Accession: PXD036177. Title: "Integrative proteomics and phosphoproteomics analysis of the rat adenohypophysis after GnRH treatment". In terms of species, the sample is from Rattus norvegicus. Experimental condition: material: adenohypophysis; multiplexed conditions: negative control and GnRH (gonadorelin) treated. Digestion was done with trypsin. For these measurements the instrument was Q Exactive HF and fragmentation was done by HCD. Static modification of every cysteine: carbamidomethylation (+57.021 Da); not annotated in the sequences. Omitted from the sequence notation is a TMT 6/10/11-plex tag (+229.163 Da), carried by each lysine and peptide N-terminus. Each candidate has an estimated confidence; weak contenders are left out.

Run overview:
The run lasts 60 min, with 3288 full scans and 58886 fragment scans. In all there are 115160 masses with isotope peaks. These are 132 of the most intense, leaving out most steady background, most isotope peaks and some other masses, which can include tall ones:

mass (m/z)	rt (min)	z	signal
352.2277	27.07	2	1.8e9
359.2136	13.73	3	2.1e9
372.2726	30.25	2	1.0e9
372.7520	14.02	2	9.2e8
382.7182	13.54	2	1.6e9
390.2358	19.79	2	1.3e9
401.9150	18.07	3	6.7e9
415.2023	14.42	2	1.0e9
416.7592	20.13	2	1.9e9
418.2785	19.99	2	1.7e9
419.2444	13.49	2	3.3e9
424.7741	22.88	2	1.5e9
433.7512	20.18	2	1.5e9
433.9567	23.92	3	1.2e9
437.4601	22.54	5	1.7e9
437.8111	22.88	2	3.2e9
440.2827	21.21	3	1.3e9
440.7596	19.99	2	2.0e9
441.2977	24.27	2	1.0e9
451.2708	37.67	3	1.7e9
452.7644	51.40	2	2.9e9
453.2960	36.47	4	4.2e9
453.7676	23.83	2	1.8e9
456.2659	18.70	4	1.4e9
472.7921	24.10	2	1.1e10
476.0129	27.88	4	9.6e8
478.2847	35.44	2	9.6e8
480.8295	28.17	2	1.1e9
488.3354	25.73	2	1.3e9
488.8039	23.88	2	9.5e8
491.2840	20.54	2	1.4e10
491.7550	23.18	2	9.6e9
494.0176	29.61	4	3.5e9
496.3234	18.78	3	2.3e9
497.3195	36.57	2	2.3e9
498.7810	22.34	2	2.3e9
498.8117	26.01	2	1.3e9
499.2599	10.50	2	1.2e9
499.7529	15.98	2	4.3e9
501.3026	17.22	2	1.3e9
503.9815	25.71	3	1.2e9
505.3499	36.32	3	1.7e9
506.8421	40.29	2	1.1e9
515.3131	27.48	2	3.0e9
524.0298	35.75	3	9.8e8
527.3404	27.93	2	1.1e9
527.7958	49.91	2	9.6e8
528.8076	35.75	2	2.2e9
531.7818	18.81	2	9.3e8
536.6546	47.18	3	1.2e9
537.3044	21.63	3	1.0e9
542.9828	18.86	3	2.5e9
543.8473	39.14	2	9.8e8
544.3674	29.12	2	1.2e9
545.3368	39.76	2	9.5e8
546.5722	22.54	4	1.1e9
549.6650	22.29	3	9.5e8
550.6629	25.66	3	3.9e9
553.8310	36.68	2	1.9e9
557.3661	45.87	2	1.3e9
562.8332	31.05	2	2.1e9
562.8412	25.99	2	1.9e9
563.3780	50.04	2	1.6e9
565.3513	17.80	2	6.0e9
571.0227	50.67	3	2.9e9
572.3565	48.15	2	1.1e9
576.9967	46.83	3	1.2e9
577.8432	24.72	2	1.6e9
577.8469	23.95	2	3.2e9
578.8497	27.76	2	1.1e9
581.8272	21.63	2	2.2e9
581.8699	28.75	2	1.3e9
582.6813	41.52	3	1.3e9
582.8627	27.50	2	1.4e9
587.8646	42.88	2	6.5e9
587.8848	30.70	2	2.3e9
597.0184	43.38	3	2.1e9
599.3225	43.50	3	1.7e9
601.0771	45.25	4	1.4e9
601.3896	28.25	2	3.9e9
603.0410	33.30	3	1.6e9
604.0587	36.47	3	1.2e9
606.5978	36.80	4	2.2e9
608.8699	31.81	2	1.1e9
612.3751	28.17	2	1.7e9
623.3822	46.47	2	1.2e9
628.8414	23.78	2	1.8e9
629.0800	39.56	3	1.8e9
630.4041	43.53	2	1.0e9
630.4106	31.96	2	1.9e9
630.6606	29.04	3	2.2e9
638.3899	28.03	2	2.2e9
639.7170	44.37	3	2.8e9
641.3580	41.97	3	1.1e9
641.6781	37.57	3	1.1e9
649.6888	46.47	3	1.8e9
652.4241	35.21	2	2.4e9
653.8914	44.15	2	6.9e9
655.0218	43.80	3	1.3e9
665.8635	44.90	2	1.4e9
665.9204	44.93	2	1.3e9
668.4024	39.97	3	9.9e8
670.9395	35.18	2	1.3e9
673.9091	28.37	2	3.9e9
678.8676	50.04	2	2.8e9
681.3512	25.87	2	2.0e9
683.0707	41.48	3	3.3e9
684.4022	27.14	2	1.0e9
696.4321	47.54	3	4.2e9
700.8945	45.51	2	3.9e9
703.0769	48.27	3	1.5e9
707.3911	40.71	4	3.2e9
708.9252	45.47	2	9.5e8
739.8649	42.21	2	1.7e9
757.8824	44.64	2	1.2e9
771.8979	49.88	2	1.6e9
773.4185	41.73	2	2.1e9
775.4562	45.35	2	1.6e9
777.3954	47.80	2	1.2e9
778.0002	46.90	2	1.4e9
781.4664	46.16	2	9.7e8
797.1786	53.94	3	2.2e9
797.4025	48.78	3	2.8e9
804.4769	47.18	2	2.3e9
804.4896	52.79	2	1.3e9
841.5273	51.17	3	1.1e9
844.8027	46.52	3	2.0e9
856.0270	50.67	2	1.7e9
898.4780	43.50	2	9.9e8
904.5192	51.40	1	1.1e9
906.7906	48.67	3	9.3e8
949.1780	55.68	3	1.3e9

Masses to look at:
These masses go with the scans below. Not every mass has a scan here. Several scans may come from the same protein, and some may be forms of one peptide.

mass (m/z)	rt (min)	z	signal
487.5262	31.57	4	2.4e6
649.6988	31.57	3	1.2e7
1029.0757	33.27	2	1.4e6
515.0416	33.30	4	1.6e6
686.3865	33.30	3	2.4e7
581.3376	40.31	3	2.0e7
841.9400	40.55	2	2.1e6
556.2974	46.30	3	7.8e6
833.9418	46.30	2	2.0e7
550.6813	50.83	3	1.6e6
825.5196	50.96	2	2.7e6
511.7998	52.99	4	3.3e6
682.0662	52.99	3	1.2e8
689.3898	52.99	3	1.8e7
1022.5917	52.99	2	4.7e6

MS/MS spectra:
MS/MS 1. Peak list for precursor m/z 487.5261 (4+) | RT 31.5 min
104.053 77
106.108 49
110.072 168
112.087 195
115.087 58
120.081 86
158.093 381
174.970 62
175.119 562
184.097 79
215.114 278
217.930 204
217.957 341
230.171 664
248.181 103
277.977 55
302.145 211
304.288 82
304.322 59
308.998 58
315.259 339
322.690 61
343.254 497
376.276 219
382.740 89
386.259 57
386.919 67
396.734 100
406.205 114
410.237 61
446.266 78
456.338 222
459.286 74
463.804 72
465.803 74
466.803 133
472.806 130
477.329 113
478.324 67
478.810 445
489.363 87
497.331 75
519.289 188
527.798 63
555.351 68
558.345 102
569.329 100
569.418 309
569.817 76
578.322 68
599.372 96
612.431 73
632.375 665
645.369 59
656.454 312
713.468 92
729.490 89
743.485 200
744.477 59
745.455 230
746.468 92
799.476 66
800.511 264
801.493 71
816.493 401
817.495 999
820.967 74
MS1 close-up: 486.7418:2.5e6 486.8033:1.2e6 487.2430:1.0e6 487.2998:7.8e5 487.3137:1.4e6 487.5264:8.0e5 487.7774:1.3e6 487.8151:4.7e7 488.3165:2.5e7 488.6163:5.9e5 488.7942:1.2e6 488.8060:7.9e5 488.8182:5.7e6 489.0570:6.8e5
Ions assigned:
376.28 → y1 +K
558.35 → b3 +TQV
396.73 → b5 2+ +PH
446.27 → b6 2+ +V
527.80 → b7 2+ +Y
578.32 → b8 2+ +T
519.29 → b7-NH3 2+
104.05 → M immonium
110.07 → H immonium
230.17 → whole tag
Top candidate: TQVPHVYTMSPTK, fairly confident, 90%

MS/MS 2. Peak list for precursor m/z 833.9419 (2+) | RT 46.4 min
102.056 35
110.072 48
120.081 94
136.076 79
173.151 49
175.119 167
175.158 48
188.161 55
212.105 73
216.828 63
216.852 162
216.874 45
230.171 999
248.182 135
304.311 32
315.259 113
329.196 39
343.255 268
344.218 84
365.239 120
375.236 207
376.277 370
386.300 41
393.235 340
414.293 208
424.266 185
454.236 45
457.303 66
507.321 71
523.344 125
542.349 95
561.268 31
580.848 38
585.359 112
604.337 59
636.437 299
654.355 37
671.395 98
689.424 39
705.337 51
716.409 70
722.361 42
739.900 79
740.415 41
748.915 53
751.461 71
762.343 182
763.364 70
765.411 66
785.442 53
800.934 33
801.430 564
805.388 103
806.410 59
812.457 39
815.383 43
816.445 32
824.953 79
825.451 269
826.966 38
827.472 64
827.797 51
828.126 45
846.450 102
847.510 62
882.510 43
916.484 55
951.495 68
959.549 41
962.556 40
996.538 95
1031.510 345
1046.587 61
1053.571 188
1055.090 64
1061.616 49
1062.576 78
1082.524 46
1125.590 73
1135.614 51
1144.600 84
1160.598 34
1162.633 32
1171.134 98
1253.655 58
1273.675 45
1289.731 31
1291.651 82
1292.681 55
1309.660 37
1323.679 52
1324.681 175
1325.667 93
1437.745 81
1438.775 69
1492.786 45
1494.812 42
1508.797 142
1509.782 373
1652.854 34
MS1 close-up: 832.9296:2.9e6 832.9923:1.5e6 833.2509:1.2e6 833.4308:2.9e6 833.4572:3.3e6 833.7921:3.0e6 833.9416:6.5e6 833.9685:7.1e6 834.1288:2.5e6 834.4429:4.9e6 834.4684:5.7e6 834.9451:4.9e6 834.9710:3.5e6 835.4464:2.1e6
Ions assigned:
376.28 → y1 +K
507.32 → y2 +M
765.41 → y4 +EE
951.50 → y5 +W
1082.52 → y6 +M
1323.68 → y8 +LQ
344.22 → b1 +N
457.30 → b2 +L
585.36 → b3 +Q
716.41 → b4 +M
1031.51 → b6 +WE
824.95 → precursor-H2O 2+
825.45 → precursor-NH3 2+
102.06 → E immonium
230.17 → whole tag
Top candidate: NLQMWEEMK, fairly confident, 90%
Probable second peptide in the scan: LAQENMDLFK, 2+, precursor 833.97. Ions: b2 414.29, y3 636.44, b4 671.40, y4 751.46, b5 785.44, y5 882.51, b6 916.48, y7 1125.59, b8 1144.60, y8 1253.66

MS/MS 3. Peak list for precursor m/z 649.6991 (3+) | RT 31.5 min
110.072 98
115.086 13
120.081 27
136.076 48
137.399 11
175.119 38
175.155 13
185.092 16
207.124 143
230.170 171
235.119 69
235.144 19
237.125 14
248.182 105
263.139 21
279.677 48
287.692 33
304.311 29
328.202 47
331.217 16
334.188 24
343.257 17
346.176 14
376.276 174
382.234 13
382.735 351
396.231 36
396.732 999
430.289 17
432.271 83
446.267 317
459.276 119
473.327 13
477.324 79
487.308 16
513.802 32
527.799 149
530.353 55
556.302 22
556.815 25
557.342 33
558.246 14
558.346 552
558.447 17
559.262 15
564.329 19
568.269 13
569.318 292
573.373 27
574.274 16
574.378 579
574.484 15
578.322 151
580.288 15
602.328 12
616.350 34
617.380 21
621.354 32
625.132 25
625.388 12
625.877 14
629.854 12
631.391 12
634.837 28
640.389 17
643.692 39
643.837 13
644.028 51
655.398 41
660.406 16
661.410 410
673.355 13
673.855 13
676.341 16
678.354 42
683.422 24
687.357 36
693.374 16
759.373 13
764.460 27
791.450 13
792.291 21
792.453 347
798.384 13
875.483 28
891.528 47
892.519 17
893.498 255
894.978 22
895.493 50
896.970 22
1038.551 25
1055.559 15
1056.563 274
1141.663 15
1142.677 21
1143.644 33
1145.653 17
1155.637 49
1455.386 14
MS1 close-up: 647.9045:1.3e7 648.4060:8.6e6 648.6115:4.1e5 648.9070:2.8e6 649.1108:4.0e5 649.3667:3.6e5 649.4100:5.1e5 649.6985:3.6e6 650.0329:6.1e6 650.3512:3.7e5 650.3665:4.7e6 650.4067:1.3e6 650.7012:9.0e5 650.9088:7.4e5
Same neutral mass as scan 1, at another charge and at about the same time. Shared peaks include that scan's b3, b5 2+, b6 2+, b7 2+, b8 2+ and y1.
Ions assigned:
376.28 → y1 +K
477.32 → y2 +T
574.38 → y3 +P
287.69 → y3 2+
661.41 → y4 +S
893.50 → y6 +TM
1056.56 → y7 +Y
331.22 → b1 +T
459.28 → b2 +Q
558.35 → b3 +V
655.40 → b4 +P
792.45 → b5 +H
396.73 → b5 2+
891.53 → b6 +V
446.27 → b6 2+
527.80 → b7 2+ +Y
1155.64 → b8 +T
578.32 → b8 2+
643.84 → b9 2+ +M
687.36 → b10 2+ +S
875.48 → y6-H2O
1038.55 → y7-H2O
569.32 → b8-H2O 2+
634.84 → b9-H2O 2+
678.35 → b10-H2O 2+
530.35 → a3
764.46 → a5
643.69 → precursor-H2O 3+
644.03 → precursor-NH3 3+
185.09 → internal SP
207.12 → internal PH-CO
235.12 → internal PH
235.14 → internal VY-CO
263.14 → internal VY
334.19 → internal VPH
110.07 → H immonium
136.08 → Y immonium
230.17 → whole tag
Top candidate: TQVPHVYTMSPTK, confident, 99%

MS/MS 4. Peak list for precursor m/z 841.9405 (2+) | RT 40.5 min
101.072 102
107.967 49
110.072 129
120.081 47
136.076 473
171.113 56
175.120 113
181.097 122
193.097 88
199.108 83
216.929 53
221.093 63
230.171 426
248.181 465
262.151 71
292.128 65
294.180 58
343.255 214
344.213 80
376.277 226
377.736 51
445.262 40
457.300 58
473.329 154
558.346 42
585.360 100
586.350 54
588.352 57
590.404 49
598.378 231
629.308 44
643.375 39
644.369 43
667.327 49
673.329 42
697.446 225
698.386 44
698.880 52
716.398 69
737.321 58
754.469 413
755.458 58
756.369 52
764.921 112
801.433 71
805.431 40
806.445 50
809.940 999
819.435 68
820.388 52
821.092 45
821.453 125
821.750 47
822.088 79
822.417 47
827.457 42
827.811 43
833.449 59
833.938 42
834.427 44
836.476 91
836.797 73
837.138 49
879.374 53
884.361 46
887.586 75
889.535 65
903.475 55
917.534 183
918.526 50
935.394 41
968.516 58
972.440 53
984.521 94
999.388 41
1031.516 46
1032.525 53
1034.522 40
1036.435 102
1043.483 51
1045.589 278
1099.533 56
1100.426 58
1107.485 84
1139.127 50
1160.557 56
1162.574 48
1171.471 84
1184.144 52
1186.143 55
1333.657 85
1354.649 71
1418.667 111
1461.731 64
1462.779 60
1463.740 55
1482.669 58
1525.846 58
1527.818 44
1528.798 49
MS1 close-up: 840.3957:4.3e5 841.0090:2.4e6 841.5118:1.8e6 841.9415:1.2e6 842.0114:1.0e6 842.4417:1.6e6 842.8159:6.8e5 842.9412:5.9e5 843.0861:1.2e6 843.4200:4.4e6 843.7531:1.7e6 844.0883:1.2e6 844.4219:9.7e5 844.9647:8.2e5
Relative to scan 2, the neutral mass is about 16.00 Da heavier. Shared peaks include that scan's b1, b2, b3, b4, b6 and y1.
Ions assigned:
376.28 → y1 +K
344.21 → b1 +N
457.30 → b2 +L
585.36 → b3 +Q
716.40 → b4 +M
1031.52 → b6 +WE
1160.56 → b7 +E
588.35 → y3-CH4SO
903.48 → y5-CH4SO
1034.52 → y6-CH4SO
1162.57 → y7-CH4SO
698.39 → b4-H2O
809.94 → precursor-CH4SO 2+
101.07 → Q immonium
230.17 → whole tag
1032.53 → b6 isotope
Top candidate: NLQMWEEM(ox)K, fairly confident, 90%

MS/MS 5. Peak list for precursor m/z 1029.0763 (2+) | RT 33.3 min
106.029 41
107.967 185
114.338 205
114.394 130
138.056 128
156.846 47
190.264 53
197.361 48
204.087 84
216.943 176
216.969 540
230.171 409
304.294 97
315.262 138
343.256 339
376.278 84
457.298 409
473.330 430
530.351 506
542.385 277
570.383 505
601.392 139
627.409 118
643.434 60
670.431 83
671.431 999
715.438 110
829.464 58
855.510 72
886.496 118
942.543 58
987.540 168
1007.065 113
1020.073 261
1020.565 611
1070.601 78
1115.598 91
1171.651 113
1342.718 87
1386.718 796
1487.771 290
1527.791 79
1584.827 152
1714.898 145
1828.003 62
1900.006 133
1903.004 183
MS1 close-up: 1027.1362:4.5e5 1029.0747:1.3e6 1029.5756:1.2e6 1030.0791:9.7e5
Ions assigned:
376.28 → y1 +K
473.33 → y2 +P
530.35 → y3 +G
601.39 → y4 +A
715.44 → y5 +N
829.46 → y6 +N
886.50 → y7 +G
987.54 → y8 +T
1115.60 → y10 +GA
1386.72 → y13 +PSS
1487.77 → y14 +T
1714.90 → y16 +NI
343.26 → b1 +L
457.30 → b2 +N
570.38 → b3 +I
671.43 → b4 +T
855.51 → b6 +PS
942.54 → b7 +S
1070.60 → b9 +GA
1171.65 → b10 +T
1342.72 → b12 +GN
1527.79 → b14 +NA
1584.83 → b15 +G
315.26 → a1
542.39 → a3
643.43 → a4
1020.07 → precursor-H2O 2+
1020.57 → precursor-NH3 2+
230.17 → whole tag
Top candidate: LNITPSSGATGNNAGPK, confident, 99%

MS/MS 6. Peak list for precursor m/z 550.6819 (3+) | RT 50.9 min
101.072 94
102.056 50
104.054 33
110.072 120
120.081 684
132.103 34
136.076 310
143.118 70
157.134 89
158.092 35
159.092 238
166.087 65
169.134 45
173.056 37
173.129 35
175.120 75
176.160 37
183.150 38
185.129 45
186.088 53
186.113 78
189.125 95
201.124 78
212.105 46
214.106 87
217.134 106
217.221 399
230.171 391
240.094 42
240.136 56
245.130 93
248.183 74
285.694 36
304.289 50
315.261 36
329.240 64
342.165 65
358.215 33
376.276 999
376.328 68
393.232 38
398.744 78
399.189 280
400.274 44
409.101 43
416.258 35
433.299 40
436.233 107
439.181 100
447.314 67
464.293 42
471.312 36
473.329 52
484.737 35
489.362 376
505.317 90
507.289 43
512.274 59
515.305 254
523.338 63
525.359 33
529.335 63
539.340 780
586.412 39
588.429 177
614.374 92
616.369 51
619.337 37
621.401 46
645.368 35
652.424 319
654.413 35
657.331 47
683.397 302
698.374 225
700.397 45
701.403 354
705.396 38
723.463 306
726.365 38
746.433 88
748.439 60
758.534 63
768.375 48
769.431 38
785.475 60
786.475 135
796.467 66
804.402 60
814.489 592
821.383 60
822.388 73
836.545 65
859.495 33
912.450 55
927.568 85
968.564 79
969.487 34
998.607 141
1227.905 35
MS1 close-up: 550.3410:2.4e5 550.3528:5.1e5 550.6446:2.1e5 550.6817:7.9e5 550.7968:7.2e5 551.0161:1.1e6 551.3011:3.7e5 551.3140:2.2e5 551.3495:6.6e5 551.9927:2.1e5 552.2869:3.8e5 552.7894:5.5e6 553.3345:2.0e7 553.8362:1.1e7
Ions assigned:
376.28 → y1 +K
539.34 → y2 +Y
652.42 → y3 +L
723.46 → y4 +A
836.55 → y5 +L
329.24 → b1 +V
400.27 → b2 +A
515.31 → b3 +N(deam)
614.37 → b4 +V
701.40 → b5 +S
814.49 → b6 +L
927.57 → b7 +L
998.61 → b8 +A
683.40 → b5-H2O
796.47 → b6-H2O
157.13 → internal LA-CO
173.13 → internal SL-CO
185.13 → internal LA
201.12 → internal SL
136.08 → Y immonium
230.17 → whole tag
Top candidate: VAN(deam)VSLLALYK, confident, 99%

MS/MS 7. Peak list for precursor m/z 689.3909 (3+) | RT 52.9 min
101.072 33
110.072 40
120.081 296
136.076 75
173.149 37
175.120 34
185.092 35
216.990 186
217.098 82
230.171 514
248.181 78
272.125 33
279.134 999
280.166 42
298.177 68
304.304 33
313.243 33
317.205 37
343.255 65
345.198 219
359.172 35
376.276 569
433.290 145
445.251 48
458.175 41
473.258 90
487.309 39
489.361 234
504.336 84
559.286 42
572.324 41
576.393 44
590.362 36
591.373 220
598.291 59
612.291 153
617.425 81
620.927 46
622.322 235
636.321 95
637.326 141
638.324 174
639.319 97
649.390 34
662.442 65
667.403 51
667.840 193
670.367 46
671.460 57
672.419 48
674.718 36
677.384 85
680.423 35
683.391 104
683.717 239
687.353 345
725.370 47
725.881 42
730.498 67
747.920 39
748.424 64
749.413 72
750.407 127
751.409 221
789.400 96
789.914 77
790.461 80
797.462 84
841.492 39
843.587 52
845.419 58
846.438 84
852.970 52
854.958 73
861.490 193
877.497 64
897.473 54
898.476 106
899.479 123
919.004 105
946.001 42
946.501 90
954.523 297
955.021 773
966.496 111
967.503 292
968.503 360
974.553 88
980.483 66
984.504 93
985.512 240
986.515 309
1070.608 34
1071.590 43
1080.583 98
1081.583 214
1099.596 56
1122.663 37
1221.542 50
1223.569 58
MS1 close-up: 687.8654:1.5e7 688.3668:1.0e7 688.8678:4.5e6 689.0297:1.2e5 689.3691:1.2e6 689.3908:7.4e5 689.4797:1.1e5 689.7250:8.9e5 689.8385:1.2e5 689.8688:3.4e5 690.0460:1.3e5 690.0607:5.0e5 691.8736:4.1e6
Ions assigned:
376.28 → y1 +K
489.36 → y2 +L
617.43 → y3 +Q
730.50 → y4 +L
843.59 → y5 +L
1122.66 → y7 +QE(na)
747.92 → y11 2+
797.46 → y12 2+ +V
861.49 → y13 2+ +Q
345.20 → b1 +D
473.26 → b2 +Q
572.32 → b3 +V
687.35 → b4 +D
845.42 → b6 +SA
1223.57 → b9 +VQE(na)
852.97 → y13-NH3 2+
317.21 → a1
683.39 → precursor-H2O 3+
683.72 → precursor-NH3 3+
101.07 → Q immonium
230.17 → whole tag
748.42 → y11 2+ isotope
Top candidate: DQVDSAVQELLQLK, carrying a sodium ion in place of a proton (+21.982 Da) at an undetermined site, fairly confident, 90%

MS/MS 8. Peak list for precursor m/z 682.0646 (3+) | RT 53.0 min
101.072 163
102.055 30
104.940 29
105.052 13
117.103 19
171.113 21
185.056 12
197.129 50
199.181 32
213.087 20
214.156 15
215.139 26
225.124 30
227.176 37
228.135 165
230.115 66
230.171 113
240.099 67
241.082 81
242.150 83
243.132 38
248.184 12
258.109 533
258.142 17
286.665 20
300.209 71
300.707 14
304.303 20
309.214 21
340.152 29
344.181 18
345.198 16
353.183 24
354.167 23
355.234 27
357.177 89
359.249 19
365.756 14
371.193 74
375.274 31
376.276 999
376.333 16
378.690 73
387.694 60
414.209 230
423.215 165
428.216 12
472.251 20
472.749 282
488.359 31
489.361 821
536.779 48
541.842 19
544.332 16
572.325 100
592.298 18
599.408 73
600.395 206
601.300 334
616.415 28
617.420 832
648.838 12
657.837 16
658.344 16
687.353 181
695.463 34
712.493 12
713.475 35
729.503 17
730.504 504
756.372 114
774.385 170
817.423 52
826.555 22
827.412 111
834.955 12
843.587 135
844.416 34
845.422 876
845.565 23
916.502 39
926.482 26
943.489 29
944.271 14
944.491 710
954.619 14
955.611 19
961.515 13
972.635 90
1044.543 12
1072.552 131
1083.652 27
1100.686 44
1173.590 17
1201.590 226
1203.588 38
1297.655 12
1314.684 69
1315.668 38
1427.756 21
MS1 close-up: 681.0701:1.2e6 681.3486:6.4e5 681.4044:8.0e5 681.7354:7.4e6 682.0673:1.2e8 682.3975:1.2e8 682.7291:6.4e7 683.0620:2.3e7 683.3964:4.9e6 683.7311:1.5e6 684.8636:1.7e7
Against scan 7, the neutral mass is about 21.98 Da lighter. Shared peaks include that scan's b3, b4, b6, y1, y2, y3, y4 and y5. Moved by the same mass: that scan's b9 to 1201.59, y7 to 1100.69.
Ions assigned:
376.28 → y1 +K
489.36 → y2 +L
617.42 → y3 +Q
309.21 → y3 2+
730.50 → y4 +L
365.76 → y4 2+
843.59 → y5 +L
972.64 → y6 +E
1100.69 → y7 +Q
345.20 → b1 +D
572.33 → b3 +QV
687.35 → b4 +D
774.39 → b5 +S
845.42 → b6 +A
944.49 → b7 +V
1072.55 → b8 +Q
1201.59 → b9 +E
1314.68 → b10 +L
1427.76 → b11 +L
359.25 → y1-NH3
599.41 → y3-H2O
600.40 → y3-NH3
712.49 → y4-H2O
713.48 → y4-NH3
826.56 → y5-NH3
954.62 → y6-H2O
955.61 → y6-NH3
541.84 → y7-H2O 2+
756.37 → b5-H2O
827.41 → b6-H2O
926.48 → b7-H2O
1297.66 → b10-NH3
544.33 → a3
817.42 → a6
916.50 → a7
1173.59 → a9
171.11 → internal AV
199.18 → internal LL-CO
214.16 → internal LQ-CO
227.18 → internal LL
228.14 → internal QV
230.12 → internal QE-CO
240.10 → internal QE-H2O
242.15 → internal LQ
258.11 → internal QE
353.18 → internal QEL-H2O
355.23 → internal LLQ
357.18 → internal VQE
371.19 → internal QEL
428.22 → internal AVQE
101.07 → Q immonium
102.06 → E immonium
230.17 → whole tag
Top candidate: DQVDSAVQELLQLK, confident, 99%

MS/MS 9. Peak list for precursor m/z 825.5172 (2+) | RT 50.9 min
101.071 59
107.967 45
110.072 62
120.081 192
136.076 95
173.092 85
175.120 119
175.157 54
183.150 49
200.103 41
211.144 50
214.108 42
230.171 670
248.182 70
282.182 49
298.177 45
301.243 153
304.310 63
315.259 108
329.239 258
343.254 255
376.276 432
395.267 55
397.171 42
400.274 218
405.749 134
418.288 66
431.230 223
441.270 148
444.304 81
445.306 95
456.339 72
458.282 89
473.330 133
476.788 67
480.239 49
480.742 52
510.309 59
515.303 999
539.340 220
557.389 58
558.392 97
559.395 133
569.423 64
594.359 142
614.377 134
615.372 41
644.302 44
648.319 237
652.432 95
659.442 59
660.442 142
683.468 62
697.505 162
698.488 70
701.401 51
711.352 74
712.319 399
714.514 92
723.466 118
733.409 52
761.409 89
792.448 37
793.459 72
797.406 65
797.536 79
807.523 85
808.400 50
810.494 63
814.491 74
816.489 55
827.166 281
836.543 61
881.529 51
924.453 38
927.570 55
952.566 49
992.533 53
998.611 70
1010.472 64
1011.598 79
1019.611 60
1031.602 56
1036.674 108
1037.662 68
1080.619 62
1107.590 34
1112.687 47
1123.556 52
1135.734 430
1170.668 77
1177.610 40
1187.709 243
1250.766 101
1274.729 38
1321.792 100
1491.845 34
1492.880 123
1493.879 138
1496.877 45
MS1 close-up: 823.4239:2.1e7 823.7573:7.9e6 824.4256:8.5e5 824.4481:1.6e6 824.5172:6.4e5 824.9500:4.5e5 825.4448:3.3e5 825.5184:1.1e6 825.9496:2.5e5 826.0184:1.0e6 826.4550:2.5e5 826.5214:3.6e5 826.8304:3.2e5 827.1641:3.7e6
The same neutral mass as scan 6, at another charge and at about the same time. Shared peaks include that scan's b6, b7, b8, y1, y2, y3, y4 and y5.
Ions assigned:
376.28 → y1 +K
539.34 → y2 +Y
652.43 → y3 +L
723.47 → y4 +A
836.54 → y5 +L
1036.67 → y7 +SL
1135.73 → y8 +V
1250.77 → y9 +N(deam)
1321.79 → y10 +A
329.24 → b1 +V
400.27 → b2 +A
515.30 → b3 +N(deam)
614.38 → b4 +V
701.40 → b5 +S
814.49 → b6 +L
927.57 → b7 +L
998.61 → b8 +A
301.24 → a1
136.08 → Y immonium
230.17 → whole tag
Top candidate: VAN(deam)VSLLALYK, confident, 99%

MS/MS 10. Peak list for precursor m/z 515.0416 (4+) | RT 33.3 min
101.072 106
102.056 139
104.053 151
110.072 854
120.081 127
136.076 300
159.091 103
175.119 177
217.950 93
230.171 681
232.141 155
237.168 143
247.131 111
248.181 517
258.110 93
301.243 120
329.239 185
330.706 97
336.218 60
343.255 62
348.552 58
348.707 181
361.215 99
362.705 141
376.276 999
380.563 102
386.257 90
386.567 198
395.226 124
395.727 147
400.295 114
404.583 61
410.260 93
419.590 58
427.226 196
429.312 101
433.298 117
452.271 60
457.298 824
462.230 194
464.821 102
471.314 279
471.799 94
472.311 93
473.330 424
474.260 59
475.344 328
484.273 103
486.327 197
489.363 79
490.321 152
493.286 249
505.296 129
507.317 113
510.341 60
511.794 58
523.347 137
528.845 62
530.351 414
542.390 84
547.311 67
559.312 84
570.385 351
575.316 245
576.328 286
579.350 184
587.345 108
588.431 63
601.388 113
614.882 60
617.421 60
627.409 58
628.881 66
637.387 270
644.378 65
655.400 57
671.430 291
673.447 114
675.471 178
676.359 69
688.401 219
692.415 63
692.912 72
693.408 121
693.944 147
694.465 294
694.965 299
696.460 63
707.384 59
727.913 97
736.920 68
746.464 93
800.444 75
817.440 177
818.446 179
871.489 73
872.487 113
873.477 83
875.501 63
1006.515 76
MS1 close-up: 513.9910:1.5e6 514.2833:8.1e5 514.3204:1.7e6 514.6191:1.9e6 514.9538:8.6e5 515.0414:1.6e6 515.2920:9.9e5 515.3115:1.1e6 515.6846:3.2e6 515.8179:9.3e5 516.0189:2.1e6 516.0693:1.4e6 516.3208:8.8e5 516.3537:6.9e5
Same neutral mass as scan 5, in a different charge state and at about the same time. Shared peaks include that scan's b1, b2, b3, b4, y1, y2, y3 and y4.
Ions assigned:
376.28 → y1 +K
473.33 → y2 +P
237.17 → y2 2+
530.35 → y3 +G
601.39 → y4 +A
343.26 → b1 +L
457.30 → b2 +N
570.39 → b3 +I
671.43 → b4 +T
542.39 → a3
230.17 → whole tag
Top candidate: LNITPSSGATGNNAGPK, confident, 99%

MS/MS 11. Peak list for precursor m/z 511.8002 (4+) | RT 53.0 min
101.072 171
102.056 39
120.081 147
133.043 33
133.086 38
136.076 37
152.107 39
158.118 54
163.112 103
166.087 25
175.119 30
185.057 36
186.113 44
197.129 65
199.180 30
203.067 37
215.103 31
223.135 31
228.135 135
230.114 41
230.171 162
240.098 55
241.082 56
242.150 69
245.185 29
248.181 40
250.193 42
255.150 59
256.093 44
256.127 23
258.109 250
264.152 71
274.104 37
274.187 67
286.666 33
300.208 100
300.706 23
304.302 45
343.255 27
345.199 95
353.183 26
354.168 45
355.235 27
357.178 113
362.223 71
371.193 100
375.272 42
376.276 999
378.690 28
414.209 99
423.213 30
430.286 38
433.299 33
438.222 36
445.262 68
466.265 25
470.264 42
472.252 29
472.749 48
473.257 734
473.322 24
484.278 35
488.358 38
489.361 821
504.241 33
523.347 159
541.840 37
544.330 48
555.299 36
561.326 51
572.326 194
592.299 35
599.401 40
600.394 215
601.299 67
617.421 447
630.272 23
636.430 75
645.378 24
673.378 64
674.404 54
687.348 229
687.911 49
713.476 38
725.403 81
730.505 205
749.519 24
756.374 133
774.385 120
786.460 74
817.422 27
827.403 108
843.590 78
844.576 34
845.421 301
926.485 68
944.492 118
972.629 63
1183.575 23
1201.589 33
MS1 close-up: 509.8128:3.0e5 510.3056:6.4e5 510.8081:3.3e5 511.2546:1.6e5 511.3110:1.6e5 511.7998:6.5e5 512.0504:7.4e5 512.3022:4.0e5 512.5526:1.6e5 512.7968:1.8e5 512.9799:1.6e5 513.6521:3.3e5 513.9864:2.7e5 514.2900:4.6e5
The same neutral mass as scan 8, at another charge and at about the same time. The peaks in common include scan 8's b7, b9, y1, y2, y3, y4, y5 and y6.
Ions assigned:
376.28 → y1 +K
489.36 → y2 +L
245.19 → y2 2+
617.42 → y3 +Q
730.51 → y4 +L
843.59 → y5 +L
972.63 → y6 +E
786.46 → y12 2+
345.20 → b1 +D
473.26 → b2 +Q
572.33 → b3 +V
687.35 → b4 +D
774.39 → b5 +S
845.42 → b6 +A
944.49 → b7 +V
1201.59 → b9 +QE
600.39 → y3-NH3
713.48 → y4-NH3
541.84 → y7-H2O 2+
555.30 → b3-NH3
756.37 → b5-H2O
827.40 → b6-H2O
926.49 → b7-H2O
1183.58 → b9-H2O
445.26 → a2
544.33 → a3
817.42 → a6
185.06 → internal DS-H2O
203.07 → internal DS
215.10 → internal VD
228.14 → internal QV
230.11 → internal QE-CO
240.10 → internal QE-H2O
242.15 → internal LQ
256.09 → internal DSA-H2O
258.11 → internal QE
274.10 → internal DSA
353.18 → internal QEL-H2O
355.24 → internal LLQ
357.18 → internal VQE
371.19 → internal QEL
470.26 → internal VQEL
484.28 → internal QELL
101.07 → Q immonium
102.06 → E immonium
230.17 → whole tag
Top candidate: DQVDSAVQELLQLK, confident, 99%

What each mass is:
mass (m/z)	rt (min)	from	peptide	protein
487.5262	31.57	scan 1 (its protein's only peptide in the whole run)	TQVPHVYTMSPTK	Ig gamma-1 chain C region (P20759) (rests on one peptide)
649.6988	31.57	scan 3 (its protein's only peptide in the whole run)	TQVPHVYTMSPTK	Ig gamma-1 chain C region (P20759) (rests on one peptide)
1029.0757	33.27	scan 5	LNITPSSGATGNNAGPK	Ndrg1
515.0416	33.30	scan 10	LNITPSSGATGNNAGPK	Ndrg1
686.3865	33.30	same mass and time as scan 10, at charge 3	LNITPSSGATGNNAGPK	Ndrg1
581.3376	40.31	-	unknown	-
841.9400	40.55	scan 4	NLQMWEEM(ox)K	Eprs1
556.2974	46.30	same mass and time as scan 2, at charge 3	NLQMWEEMK	Eprs1
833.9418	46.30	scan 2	NLQMWEEMK	Eprs1
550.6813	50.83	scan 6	VAN(deam)VSLLALYK	Rps23
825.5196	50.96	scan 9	VAN(deam)VSLLALYK	Rps23
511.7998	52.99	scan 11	DQVDSAVQELLQLK	Eprs1
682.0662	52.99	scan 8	DQVDSAVQELLQLK	Eprs1
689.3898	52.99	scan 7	DQVDSAVQELLQLK + a sodium ion in place of a proton (+21.982 Da) (site open)	Eprs1
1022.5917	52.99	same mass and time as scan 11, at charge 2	DQVDSAVQELLQLK	Eprs1

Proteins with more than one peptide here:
- Scans 2, 4, 7, 8 and 11: 2 peptides of Bifunctional glutamate/proline--tRNA ligase (Eprs1, A0A8I6GJ92). These scans cover residues 319-327 and 933-946 of its 1519 residues.